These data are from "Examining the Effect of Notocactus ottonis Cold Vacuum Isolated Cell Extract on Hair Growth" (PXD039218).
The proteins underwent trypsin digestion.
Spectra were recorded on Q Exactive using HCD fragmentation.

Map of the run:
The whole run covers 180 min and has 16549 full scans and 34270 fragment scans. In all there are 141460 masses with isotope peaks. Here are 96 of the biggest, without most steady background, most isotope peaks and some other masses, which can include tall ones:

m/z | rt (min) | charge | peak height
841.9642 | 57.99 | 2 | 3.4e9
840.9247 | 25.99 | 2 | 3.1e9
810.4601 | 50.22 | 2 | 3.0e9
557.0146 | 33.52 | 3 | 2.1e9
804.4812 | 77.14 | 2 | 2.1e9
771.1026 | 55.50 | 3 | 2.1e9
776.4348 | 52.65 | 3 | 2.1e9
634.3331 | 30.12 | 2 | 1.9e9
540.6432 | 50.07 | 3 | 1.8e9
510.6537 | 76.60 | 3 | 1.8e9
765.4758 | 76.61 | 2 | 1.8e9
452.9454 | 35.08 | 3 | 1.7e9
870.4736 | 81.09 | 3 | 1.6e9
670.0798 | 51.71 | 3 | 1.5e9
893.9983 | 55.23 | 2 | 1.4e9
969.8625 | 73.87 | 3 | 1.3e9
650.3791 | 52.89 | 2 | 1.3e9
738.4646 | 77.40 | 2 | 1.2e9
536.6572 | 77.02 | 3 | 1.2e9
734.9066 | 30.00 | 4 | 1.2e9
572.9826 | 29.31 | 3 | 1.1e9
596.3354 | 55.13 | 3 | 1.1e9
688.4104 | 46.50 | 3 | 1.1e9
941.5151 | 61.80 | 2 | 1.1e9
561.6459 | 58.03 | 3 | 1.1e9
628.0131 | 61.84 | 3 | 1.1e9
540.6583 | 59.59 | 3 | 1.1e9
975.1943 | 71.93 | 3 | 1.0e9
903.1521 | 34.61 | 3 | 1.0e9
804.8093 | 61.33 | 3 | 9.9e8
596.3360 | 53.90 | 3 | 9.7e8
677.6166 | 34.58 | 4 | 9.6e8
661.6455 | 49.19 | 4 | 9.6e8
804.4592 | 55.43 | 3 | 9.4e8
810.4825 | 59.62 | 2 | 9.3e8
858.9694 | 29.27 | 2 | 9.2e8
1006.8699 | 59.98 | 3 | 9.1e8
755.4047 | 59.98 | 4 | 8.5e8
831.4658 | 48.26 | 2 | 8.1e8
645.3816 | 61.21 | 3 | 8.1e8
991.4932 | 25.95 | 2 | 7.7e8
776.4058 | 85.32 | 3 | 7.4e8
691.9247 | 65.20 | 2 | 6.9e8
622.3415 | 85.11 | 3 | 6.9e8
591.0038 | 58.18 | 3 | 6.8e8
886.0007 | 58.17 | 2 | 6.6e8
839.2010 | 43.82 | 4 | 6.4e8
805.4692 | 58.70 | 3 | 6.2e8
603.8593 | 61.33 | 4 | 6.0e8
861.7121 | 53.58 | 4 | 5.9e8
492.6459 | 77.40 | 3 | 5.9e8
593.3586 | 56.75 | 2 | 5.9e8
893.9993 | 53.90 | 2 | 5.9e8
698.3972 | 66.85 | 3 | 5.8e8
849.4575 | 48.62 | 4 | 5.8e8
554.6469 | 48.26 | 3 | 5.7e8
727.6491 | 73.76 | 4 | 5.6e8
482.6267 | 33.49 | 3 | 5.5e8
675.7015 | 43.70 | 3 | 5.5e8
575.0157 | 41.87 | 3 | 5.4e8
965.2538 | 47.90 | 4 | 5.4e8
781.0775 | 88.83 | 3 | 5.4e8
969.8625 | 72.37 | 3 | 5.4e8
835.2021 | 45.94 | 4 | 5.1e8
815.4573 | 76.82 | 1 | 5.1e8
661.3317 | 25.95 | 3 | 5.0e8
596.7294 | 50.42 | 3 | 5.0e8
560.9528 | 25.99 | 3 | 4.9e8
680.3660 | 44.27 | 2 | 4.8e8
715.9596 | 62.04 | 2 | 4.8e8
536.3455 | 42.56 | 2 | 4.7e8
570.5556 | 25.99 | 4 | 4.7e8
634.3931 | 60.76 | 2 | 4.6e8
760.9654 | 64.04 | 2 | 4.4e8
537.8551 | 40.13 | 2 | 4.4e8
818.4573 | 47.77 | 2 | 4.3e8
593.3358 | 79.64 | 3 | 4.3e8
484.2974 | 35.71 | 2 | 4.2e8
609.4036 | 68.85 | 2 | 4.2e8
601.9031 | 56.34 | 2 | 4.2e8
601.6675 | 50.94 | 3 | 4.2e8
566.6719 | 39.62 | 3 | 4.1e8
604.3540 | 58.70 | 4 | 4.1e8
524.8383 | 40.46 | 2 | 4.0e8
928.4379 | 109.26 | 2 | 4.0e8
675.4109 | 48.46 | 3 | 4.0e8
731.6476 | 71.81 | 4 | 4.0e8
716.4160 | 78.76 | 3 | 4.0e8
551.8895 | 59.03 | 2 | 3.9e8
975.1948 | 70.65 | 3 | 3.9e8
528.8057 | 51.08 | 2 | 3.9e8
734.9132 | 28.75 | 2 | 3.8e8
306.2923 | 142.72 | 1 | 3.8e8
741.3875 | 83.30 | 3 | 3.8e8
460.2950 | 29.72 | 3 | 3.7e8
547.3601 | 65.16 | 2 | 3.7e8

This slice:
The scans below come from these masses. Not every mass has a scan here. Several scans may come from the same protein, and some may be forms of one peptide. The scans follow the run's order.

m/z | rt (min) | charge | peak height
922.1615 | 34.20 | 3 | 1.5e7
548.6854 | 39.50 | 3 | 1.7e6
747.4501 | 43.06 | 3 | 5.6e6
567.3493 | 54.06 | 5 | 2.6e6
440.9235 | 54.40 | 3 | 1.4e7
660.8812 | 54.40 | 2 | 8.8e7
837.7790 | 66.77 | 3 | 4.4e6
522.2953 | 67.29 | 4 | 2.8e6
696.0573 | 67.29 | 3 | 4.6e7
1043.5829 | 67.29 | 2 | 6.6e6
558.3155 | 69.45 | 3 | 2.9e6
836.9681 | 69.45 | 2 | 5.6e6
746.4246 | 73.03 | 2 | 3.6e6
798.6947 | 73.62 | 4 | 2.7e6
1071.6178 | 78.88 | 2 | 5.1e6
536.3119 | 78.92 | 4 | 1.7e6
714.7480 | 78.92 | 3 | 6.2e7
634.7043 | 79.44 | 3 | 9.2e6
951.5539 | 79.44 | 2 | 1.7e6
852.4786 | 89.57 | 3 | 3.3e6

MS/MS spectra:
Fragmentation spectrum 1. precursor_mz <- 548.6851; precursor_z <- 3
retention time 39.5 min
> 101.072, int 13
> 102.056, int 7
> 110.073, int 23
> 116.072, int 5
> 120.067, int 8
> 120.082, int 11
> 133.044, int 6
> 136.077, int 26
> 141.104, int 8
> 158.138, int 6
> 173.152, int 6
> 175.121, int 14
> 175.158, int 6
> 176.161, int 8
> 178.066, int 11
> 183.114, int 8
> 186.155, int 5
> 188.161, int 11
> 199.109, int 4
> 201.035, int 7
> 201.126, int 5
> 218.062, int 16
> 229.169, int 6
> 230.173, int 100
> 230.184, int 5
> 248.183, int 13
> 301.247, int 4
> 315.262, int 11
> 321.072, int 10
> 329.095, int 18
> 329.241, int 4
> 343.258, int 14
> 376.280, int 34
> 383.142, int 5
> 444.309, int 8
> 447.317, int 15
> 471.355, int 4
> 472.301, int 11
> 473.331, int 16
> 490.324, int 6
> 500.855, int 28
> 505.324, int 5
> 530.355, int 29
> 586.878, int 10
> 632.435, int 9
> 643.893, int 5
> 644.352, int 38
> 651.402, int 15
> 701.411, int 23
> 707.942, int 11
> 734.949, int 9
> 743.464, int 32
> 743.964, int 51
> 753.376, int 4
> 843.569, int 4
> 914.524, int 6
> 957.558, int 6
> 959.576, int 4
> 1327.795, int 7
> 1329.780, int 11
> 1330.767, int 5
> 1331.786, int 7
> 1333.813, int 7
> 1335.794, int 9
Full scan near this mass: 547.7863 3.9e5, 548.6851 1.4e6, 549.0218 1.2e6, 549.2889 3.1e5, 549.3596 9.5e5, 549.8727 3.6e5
Ions assigned:
imm. E 102.06
cleaved tag 230.17
a1+ 315.26
b1+ 343.26
y1+ 376.28
y4++ 444.31
b2+ 472.30
y2+ 473.33
y5++ 500.86
y3+ 530.36
y7++ 586.88
b4+ 644.35
y8++ 651.40
Ranking:
* [+229.1629]-LEGDLK[+229.1629]GPK[+229.1629] (high, 99%)
Source protein: AHNAK nucleoprotein (Ahnak, E9Q616, Mus musculus)

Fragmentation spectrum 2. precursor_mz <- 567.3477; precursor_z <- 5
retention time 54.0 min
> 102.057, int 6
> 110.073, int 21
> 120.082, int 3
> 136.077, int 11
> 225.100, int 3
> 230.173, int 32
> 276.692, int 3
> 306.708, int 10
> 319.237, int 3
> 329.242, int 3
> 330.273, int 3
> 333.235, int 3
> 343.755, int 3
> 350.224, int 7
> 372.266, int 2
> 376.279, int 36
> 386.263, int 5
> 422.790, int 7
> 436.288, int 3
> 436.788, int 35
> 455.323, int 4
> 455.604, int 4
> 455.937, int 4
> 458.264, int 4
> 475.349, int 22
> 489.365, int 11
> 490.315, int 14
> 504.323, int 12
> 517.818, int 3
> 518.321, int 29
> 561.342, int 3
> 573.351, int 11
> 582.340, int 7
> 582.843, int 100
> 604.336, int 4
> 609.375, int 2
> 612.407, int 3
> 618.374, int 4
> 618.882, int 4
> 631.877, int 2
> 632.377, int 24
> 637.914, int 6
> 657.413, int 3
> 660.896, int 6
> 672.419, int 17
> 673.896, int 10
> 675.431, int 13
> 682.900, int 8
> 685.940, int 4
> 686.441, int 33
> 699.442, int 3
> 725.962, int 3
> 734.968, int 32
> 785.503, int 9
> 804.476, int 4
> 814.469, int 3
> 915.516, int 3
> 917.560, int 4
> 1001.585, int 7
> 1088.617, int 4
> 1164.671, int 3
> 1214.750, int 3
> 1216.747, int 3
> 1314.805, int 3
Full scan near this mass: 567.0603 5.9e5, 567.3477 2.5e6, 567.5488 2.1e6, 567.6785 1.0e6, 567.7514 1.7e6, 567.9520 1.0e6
Ions assigned:
imm. E 102.06
imm. Y 136.08
cleaved tag 230.17
b1+ 329.24
b2++ 343.76
b3++ 372.27
y1+ 376.28
b4++ 436.79
internal PK[+229.1629] 455.32
y2+ 489.37
y9+++ 490.32
b5++ 518.32
b6++ 582.84
b7++ 632.38
y7++ 637.91
b8-H2O++ 673.90
y4+ 675.43
b8++ 682.90
y8++ 686.44
y9-H2O++ 725.96
y9++ 734.97
y5+ 804.48
y6+ 917.56
b6+ 1164.67
Ranking:
* [+229.1629]-VK[+229.1629]GEYEVTPPK[+229.1629]LEGELK[+229.1629] (high, 99%)
Source protein: AHNAK nucleoprotein (Ahnak, E9Q616, Mus musculus)

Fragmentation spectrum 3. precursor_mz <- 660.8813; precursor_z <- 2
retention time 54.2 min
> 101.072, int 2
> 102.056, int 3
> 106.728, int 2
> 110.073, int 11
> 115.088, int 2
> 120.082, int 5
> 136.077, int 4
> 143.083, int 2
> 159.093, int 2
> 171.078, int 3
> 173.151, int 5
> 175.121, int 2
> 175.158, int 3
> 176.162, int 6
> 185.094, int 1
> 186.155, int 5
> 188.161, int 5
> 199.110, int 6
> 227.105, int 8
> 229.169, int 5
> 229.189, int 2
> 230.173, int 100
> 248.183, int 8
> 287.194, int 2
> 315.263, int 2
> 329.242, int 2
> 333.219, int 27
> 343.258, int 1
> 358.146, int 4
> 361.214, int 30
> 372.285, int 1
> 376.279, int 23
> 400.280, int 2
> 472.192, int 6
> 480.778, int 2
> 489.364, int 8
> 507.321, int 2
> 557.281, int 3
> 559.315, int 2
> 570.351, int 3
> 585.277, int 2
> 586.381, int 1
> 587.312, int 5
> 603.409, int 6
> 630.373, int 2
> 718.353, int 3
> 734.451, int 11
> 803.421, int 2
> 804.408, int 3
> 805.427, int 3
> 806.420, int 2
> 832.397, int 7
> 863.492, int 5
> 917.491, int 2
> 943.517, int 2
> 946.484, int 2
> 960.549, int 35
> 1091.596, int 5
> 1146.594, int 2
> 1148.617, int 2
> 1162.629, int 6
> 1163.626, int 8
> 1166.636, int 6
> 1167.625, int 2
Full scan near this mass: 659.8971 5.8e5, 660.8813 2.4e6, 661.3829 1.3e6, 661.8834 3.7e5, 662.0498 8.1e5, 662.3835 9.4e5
Ions assigned:
imm. E 102.06
cleaved tag 230.17
a1+ 333.22
internal PEM 358.15
b1+ 361.21
y1+ 376.28
internal PEMN 472.19
y6++ 480.78
y2+ 489.36
a3+ 559.32
internal PEMNI 585.28
y3-NH3+ 586.38
b3+ 587.31
y3+ 603.41
b4+ 718.35
y4+ 734.45
a5+ 804.41
b5+ 832.40
y5+ 863.49
y6-NH3+ 943.52
y6+ 960.55
Ranking:
* [+229.1629]-MPEMNIK[+229.1629] (high, 99%)
Source protein: AHNAK nucleoprotein (Ahnak, E9Q616, Mus musculus)

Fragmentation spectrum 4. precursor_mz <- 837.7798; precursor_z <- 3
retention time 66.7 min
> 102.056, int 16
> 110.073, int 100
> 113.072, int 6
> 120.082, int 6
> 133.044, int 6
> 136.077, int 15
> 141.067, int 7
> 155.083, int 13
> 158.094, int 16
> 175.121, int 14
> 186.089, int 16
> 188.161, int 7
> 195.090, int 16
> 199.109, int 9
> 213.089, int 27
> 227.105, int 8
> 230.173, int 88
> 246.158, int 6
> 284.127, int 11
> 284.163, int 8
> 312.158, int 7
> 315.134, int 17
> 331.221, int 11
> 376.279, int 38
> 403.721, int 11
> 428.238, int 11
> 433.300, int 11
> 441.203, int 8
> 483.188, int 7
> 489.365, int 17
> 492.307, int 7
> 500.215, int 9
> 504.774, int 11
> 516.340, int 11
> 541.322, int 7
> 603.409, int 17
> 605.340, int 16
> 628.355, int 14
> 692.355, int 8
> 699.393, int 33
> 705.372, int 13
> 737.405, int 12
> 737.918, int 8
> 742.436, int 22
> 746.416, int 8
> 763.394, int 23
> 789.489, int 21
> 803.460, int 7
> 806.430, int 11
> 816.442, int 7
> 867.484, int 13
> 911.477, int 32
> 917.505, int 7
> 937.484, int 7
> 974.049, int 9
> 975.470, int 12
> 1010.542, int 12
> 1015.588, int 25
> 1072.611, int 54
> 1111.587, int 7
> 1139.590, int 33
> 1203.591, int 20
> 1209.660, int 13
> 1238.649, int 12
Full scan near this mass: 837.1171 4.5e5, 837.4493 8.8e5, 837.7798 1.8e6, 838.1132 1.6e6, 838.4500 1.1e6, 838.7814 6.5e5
Ions assigned:
imm. E 102.06
imm. H 110.07
cleaved tag 230.17
internal APD 284.13
internal PDV 312.16
y1+ 376.28
b2-CH4SO+ 428.24
internal PDVE 441.20
y2+ 489.37
b3-CH4SO+ 541.32
y3+ 603.41
y8++ 605.34
b4-CH4SO+ 628.36
b4+ 692.36
b5-CH4SO+ 699.39
b5+ 763.39
y4+ 789.49
parent-CH4SO+++ 816.44
b7-CH4SO+ 911.48
b7+ 975.47
y16++ 1010.54
y6+ 1015.59
y7+ 1072.61
b9-CH4SO+ 1139.59
b9+ 1203.59
y8+ 1209.66
Ranking:
* [+229.1629]-M[+15.9949]DISAPDVEVHGPEWNLK[+229.1629] (high, 99%)
Source protein: AHNAK nucleoprotein (Ahnak, E9Q616, Mus musculus)

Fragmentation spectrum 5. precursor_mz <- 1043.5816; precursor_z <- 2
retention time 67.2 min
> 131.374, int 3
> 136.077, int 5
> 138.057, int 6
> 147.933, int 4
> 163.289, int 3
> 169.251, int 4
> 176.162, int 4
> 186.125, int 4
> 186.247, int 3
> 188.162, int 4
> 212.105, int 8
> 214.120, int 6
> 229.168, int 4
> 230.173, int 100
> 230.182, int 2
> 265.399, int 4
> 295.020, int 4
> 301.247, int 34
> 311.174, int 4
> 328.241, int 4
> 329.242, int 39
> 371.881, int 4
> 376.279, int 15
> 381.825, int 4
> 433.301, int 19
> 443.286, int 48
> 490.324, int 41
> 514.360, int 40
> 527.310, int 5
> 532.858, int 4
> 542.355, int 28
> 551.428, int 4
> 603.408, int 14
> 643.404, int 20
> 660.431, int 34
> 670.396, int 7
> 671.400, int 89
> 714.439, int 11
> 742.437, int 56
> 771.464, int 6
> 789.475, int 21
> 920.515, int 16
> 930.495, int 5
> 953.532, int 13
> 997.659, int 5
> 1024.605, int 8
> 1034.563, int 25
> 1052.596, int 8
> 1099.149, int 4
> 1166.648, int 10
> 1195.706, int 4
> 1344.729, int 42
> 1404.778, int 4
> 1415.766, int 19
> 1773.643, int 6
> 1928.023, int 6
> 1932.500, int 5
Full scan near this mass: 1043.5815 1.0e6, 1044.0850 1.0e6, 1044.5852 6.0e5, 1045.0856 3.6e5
Ions assigned:
internal NV-CO 186.13
internal PN 212.11
internal NV 214.12
cleaved tag 230.17
a1+ 301.25
internal PNV 311.17
b1+ 329.24
y1+ 376.28
y2+ 433.30
b2+ 443.29
y3+ 490.32
a3+ 514.36
b3+ 542.36
y4+ 603.41
y5-NH3+ 643.40
y5+ 660.43
b4+ 671.40
a5+ 714.44
b5+ 742.44
y6-H2O+ 771.46
y6+ 789.48
y7+ 920.52
b7+ 953.53
a8+ 1024.61
y8+ 1034.56
b8+ 1052.60
b9+ 1166.65
y11+ 1344.73
y12+ 1415.77
Ranking:
* [+229.1629]-VNVEAPNVNMEGLGGK[+229.1629] (high, 99%)
Source protein: AHNAK nucleoprotein (Ahnak, E9Q616, Mus musculus)

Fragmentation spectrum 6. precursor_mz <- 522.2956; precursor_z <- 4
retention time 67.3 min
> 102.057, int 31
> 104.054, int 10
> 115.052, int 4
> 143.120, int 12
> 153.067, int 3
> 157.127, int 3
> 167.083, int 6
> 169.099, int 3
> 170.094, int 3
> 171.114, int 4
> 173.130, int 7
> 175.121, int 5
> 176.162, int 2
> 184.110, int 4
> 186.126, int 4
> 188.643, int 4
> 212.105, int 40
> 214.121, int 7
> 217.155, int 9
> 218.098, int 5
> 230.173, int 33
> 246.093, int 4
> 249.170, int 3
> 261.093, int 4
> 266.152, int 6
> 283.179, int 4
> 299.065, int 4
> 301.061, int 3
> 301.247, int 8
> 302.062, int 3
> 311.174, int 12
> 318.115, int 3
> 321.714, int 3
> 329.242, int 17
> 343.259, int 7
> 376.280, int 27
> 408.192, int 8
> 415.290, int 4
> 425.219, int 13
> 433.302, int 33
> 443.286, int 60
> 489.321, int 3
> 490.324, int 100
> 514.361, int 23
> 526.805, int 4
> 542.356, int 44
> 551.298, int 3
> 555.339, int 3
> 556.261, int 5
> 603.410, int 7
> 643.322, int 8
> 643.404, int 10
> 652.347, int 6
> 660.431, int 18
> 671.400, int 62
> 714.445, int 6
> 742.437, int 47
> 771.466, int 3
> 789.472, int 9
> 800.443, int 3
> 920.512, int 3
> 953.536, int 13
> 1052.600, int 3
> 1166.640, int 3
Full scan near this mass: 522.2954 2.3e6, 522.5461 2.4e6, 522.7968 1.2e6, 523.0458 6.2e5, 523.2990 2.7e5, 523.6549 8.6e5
The same neutral mass as scan 5, in a different charge state and at about the same time. Shared peaks include scan 5's b9+, y1+, y2+, y3+, y4+, y5+, y6+ and y7+.
Ions assigned:
imm. E 102.06
imm. M 104.05
internal GG 115.05
internal GL-CO 143.12
internal AP 169.10
internal GL 171.11
internal PN-CO 184.11
internal NV-CO 186.13
y1++ 188.64
internal PN 212.11
internal NV 214.12
y2++ 217.16
internal NM-CO 218.10
cleaved tag 230.17
internal NM 246.09
internal ME 261.09
a1+ 301.25
internal PNV 311.17
internal MEG 318.12
b1+ 329.24
y1+ 376.28
a2+ 415.29
internal PNVN 425.22
y2+ 433.30
b2+ 443.29
y3+ 490.32
a3+ 514.36
b3+ 542.36
internal PNVNM 556.26
y4+ 603.41
y5-NH3+ 643.40
y5+ 660.43
b4+ 671.40
a5+ 714.45
b5+ 742.44
y6-H2O+ 771.47
y6+ 789.47
y7+ 920.51
b7+ 953.54
b8+ 1052.60
b9+ 1166.64
Ranking:
* [+229.1629]-VNVEAPNVNMEGLGGK[+229.1629] (high, 99%)
Source protein: AHNAK nucleoprotein (Ahnak, E9Q616, Mus musculus)

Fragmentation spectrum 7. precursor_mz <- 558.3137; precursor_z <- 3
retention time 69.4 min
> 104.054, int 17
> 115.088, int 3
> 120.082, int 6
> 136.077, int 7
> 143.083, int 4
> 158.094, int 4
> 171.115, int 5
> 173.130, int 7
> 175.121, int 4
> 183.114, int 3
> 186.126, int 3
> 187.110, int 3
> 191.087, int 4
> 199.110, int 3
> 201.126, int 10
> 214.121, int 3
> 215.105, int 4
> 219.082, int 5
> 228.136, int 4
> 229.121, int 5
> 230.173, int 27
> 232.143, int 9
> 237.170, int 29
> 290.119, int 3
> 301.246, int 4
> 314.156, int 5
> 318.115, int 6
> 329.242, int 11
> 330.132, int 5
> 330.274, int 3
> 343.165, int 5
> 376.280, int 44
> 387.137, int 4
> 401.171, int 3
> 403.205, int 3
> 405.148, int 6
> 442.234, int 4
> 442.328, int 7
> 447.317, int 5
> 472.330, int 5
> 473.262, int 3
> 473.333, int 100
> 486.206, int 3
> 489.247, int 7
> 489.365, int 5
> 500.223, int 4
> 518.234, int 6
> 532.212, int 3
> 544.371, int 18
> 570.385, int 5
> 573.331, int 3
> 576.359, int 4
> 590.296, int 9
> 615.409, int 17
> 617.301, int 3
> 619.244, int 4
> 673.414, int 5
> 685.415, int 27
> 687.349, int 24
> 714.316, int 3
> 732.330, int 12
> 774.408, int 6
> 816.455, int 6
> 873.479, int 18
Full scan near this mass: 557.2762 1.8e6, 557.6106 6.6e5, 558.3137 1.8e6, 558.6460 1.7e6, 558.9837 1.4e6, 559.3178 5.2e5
Ions assigned:
imm. M 104.05
internal AA-CO 115.09
internal AA 143.08
internal VA 171.12
a2+ 173.13
b2-H2O+ 183.11
internal NV-CO 186.13
internal DV-CO 187.11
internal SM-CO 191.09
b2+ 201.13
internal NV 214.12
internal DV 215.11
internal SM 219.08
internal LN 228.14
internal DL 229.12
cleaved tag 230.17
y2++ 237.17
internal SMA 290.12
b3-H2O+ 314.16
internal MAD 318.12
internal DVD 330.13
internal DLN 343.17
y1+ 376.28
internal ADVD 401.17
b4+ 403.21
internal SMAD 405.15
internal VDLN 442.23
y2+ 473.33
b5-H2O+ 500.22
b5+ 518.23
y3+ 544.37
y4+ 615.41
b6+ 617.30
b7-H2O+ 714.32
b7+ 732.33
Ranking:
* ISMADVDLNVAAPK[+229.1629] (high, 99%)
Source protein: AHNAK nucleoprotein (Ahnak, E9Q616, Mus musculus)

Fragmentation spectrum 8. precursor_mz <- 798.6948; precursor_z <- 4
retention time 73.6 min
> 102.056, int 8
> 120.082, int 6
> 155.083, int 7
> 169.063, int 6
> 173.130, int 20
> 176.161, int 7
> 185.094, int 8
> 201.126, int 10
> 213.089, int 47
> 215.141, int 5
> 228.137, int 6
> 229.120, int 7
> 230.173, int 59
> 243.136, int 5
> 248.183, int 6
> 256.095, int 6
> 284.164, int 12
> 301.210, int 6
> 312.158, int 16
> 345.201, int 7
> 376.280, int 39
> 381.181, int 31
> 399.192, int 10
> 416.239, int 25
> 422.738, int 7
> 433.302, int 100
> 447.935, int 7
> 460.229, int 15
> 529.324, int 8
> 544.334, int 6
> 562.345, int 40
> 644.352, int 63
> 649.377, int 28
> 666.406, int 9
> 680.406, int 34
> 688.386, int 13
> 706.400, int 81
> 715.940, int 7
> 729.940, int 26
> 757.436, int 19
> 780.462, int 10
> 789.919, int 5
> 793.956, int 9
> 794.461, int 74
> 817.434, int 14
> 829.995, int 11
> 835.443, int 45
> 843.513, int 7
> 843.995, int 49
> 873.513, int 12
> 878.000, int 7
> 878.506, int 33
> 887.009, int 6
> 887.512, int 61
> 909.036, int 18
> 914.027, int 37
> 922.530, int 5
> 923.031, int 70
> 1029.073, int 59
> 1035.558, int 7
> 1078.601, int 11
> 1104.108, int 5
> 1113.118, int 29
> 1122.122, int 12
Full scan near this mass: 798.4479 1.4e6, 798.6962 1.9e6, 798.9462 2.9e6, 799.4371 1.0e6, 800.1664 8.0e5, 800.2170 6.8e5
Ions assigned:
imm. E 102.06
internal IS-CO 173.13
internal PD-CO 185.09
internal IS 201.13
internal PD 213.09
internal IE-CO 215.14
internal DL 229.12
cleaved tag 230.17
internal IE 243.14
b1+ 301.21
internal PDV 312.16
y1+ 376.28
internal PDVS 399.19
b2+ 416.24
y2+ 433.30
b3+ 529.32
y3-H2O+ 544.33
y3+ 562.35
b4+ 644.35
y4+ 649.38
b9++ 680.41
y5-H2O+ 688.39
y5+ 706.40
b10++ 729.94
b5+ 757.44
b11++ 794.46
y6-H2O+ 817.43
y6+ 835.44
b12++ 844.00
b13-H2O++ 878.51
b13++ 887.51
b14-H2O++ 914.03
b14++ 923.03
b16++ 1029.07
y8+ 1035.56
b17++ 1078.60
b18-H2O++ 1113.12
b18++ 1122.12
Ranking:
* [+229.1629]-ADLDISGTK[+229.1629]VEVSAPDVSIEGSEGK[+229.1629] selected as M+1 (high, 99%)
Source protein: AHNAK nucleoprotein (Ahnak, E9Q616, Mus musculus)

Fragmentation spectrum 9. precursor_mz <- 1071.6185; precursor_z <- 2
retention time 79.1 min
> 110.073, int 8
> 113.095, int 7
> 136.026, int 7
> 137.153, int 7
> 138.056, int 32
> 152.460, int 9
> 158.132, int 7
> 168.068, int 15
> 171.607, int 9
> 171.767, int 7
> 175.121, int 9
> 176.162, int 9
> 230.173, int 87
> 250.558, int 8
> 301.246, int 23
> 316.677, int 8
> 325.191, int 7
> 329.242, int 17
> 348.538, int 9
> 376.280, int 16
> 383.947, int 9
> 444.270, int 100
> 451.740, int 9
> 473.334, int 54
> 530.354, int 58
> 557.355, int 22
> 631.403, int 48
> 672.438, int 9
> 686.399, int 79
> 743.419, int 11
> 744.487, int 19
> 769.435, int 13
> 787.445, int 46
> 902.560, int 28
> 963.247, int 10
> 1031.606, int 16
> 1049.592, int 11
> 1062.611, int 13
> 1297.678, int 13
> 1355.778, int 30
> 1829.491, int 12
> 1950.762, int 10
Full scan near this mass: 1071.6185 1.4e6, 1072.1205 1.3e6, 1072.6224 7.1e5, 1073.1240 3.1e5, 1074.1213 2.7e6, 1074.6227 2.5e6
Ions assigned:
cleaved tag 230.17
a1+ 301.25
internal PNL 325.19
b1+ 329.24
y1+ 376.28
b2+ 444.27
y2+ 473.33
y3+ 530.35
b3+ 557.36
y4+ 631.40
b4+ 686.40
y5+ 744.49
b5-H2O+ 769.44
b5+ 787.45
y7+ 902.56
y8+ 1031.61
parent-H2O++ 1062.61
y11+ 1355.78
Ranking:
* [+229.1629]-VDIETPNLEGTLTGPK[+229.1629] (high, 99%)
Source protein: AHNAK nucleoprotein (Ahnak, E9Q616, Mus musculus)

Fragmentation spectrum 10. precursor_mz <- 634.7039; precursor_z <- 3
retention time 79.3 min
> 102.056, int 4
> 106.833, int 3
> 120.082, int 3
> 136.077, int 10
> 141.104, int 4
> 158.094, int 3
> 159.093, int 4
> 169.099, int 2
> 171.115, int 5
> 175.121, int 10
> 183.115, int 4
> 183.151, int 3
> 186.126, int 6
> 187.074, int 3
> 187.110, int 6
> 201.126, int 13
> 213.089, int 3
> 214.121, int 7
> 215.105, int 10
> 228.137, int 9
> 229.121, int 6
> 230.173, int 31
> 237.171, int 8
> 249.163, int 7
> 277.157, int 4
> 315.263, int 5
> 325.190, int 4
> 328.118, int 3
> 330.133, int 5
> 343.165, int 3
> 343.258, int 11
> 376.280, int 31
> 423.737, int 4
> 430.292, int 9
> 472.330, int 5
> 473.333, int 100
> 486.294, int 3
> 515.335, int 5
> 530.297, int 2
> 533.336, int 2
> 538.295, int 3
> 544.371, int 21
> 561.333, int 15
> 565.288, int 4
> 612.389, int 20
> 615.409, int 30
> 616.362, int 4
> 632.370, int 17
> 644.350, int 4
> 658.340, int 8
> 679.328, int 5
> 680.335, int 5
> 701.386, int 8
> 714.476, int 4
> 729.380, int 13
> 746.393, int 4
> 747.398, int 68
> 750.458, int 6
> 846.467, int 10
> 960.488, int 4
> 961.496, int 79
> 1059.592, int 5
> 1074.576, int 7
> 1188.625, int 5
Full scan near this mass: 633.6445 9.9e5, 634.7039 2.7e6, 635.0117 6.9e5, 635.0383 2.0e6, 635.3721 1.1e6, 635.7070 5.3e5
Compared with scan 7, the neutral mass is about 229.17 Da heavier. Shared peaks include that scan's y1+, y2+, y2++, y3+ and y4+. Moved by the same mass: that scan's b2+ to 430.29, b4+ to 632.37, b5+ to 747.40, b6+ to 846.47, b7+ to 961.50.
Ions assigned:
internal AP-CO 141.10
internal AP 169.10
internal VA 171.12
internal NV-CO 186.13
internal AD 187.07
internal DV-CO 187.11
internal DL-CO 201.13
internal NV 214.12
internal DV 215.11
internal LN 228.14
internal DL 229.12
cleaved tag 230.17
y2++ 237.17
a1+ 315.26
internal DVD 330.13
internal DLN 343.17
b1+ 343.26
y1+ 376.28
b2+ 430.29
y2+ 473.33
a3+ 533.34
y3+ 544.37
b3+ 561.33
y4+ 615.41
b4+ 632.37
y5+ 714.48
b5-H2O+ 729.38
b5+ 747.40
b6+ 846.47
b7+ 961.50
b8+ 1074.58
b9+ 1188.63
Ranking:
* [+229.1629]-ISMADVDLNVAAPK[+229.1629] (high, 99%)
Source protein: AHNAK nucleoprotein (Ahnak, E9Q616, Mus musculus)

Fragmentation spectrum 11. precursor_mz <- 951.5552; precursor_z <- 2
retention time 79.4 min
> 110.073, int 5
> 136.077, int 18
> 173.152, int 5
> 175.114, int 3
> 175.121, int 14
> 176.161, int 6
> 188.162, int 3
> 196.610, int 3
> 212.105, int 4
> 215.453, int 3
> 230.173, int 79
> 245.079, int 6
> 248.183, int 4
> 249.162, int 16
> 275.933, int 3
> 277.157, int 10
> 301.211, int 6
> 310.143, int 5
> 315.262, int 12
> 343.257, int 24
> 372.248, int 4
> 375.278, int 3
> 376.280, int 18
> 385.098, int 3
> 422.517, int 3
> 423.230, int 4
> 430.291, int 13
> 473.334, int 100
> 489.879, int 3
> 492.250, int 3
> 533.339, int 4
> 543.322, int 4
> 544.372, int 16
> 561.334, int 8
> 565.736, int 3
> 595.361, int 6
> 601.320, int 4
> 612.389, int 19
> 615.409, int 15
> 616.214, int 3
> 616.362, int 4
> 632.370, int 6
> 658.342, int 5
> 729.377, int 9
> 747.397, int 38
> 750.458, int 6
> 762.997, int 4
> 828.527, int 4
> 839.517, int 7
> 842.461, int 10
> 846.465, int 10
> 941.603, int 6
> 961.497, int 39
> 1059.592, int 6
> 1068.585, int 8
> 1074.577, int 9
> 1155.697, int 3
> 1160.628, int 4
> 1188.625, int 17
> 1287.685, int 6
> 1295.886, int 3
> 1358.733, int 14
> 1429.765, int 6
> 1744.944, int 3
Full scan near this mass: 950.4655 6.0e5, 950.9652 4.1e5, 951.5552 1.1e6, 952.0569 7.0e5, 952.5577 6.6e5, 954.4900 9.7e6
The same neutral mass as scan 10, at another charge and at about the same time. The peaks in common include scan 10's b6+, b7+, b8+, b9+, y1+, y2+, y3+ and y4+.
Ions assigned:
cleaved tag 230.17
a1+ 315.26
b1+ 343.26
y1+ 376.28
b2+ 430.29
y2+ 473.33
a3+ 533.34
b3-H2O+ 543.32
y3+ 544.37
b3+ 561.33
y4+ 615.41
b4+ 632.37
b5+ 747.40
y6+ 828.53
b6+ 846.47
y7+ 941.60
b7+ 961.50
b8+ 1074.58
y9+ 1155.70
a9+ 1160.63
b9+ 1188.63
b10+ 1287.69
b11+ 1358.73
b12+ 1429.77
Ranking:
* [+229.1629]-ISMADVDLNVAAPK[+229.1629] (high, 99%)
Source protein: AHNAK nucleoprotein (Ahnak, E9Q616, Mus musculus)

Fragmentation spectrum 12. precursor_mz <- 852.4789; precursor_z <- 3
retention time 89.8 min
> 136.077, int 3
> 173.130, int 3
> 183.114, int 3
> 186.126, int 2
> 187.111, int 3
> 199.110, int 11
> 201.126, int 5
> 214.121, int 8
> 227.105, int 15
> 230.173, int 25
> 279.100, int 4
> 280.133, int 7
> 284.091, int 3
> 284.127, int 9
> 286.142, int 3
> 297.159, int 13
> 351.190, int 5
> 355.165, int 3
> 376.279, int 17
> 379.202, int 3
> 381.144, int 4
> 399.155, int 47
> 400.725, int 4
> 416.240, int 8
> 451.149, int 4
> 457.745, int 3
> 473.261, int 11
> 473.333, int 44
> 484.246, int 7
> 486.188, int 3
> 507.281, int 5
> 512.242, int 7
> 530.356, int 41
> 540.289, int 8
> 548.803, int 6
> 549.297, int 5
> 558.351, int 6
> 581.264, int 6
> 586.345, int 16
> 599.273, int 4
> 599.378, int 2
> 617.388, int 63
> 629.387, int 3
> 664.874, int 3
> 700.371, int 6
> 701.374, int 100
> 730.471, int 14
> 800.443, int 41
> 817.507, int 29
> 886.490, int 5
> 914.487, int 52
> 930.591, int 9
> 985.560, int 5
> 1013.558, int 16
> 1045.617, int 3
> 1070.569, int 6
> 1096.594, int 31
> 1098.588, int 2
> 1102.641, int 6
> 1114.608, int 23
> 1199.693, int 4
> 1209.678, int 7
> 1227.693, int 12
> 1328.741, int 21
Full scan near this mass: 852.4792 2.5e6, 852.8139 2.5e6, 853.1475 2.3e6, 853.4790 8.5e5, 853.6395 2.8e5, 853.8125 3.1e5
Ions assigned:
internal VT-CO 173.13
internal VT-H2O 183.11
internal VN-CO 186.13
internal PE-CO 199.11
internal VT 201.13
internal VN 214.12
internal PE 227.11
cleaved tag 230.17
internal PEG 284.13
internal GLD 286.14
y1+ 376.28
internal PEGD 399.16
b2+ 416.24
b3+ 473.26
y2+ 473.33
internal PEGDI 512.24
y3+ 530.36
a4+ 558.35
b4+ 586.35
internal PEGDIS 599.27
y4-H2O+ 599.38
y4+ 617.39
y11++ 664.87
b5+ 701.37
y5+ 730.47
b6+ 800.44
y6+ 817.51
a7+ 886.49
b7+ 914.49
y7+ 930.59
a8+ 985.56
b8+ 1013.56
y8+ 1045.62
b9-H2O+ 1096.59
y9+ 1102.64
b9+ 1114.61
a10+ 1199.69
b10-H2O+ 1209.68
b10+ 1227.69
y11+ 1328.74
Ranking:
* [+229.1629]-GEGLDVNVTLPEGDISISGPK[+229.1629] (high, 99%)
Source protein: AHNAK nucleoprotein (Ahnak, E9Q616, Mus musculus)

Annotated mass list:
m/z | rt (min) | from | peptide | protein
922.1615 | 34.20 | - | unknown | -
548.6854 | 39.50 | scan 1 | [+229.1629]-LEGDLK[+229.1629]GPK[+229.1629] | Ahnak
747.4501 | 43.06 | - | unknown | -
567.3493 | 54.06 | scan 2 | [+229.1629]-VK[+229.1629]GEYEVTPPK[+229.1629]LEGELK[+229.1629] | Ahnak
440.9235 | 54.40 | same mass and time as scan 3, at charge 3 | [+229.1629]-MPEMNIK[+229.1629] | Ahnak
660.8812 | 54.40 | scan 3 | [+229.1629]-MPEMNIK[+229.1629] | Ahnak
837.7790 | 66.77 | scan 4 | [+229.1629]-M[+15.9949]DISAPDVEVHGPEWNLK[+229.1629] | Ahnak
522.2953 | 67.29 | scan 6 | [+229.1629]-VNVEAPNVNMEGLGGK[+229.1629] | Ahnak
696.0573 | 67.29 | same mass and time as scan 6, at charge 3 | [+229.1629]-VNVEAPNVNMEGLGGK[+229.1629] | Ahnak
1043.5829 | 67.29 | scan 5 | [+229.1629]-VNVEAPNVNMEGLGGK[+229.1629] | Ahnak
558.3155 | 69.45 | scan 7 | ISMADVDLNVAAPK[+229.1629] | Ahnak
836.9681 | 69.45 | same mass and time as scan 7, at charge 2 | ISMADVDLNVAAPK[+229.1629] | Ahnak
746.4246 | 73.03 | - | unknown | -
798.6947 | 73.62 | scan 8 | [+229.1629]-ADLDISGTK[+229.1629]VEVSAPDVSIEGSEGK[+229.1629] selected as M+1 | Ahnak
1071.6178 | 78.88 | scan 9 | [+229.1629]-VDIETPNLEGTLTGPK[+229.1629] | Ahnak
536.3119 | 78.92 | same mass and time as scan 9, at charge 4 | [+229.1629]-VDIETPNLEGTLTGPK[+229.1629] | Ahnak
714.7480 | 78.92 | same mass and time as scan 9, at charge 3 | [+229.1629]-VDIETPNLEGTLTGPK[+229.1629] | Ahnak
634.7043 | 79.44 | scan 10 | [+229.1629]-ISMADVDLNVAAPK[+229.1629] | Ahnak
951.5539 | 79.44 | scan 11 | [+229.1629]-ISMADVDLNVAAPK[+229.1629] | Ahnak
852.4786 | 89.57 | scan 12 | [+229.1629]-GEGLDVNVTLPEGDISISGPK[+229.1629] | Ahnak

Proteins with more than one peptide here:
- Scans 1, 2, 3, 4, 5, 6, 7, 8, 9, 10, 11 and 12: 9 peptides of AHNAK nucleoprotein (Ahnak, E9Q616, Mus musculus). These scans cover residues 547-562, 575-588, 616-633, 644-680, 712-728, 775-799, 935-941 and 970-978 of its 5656 residues.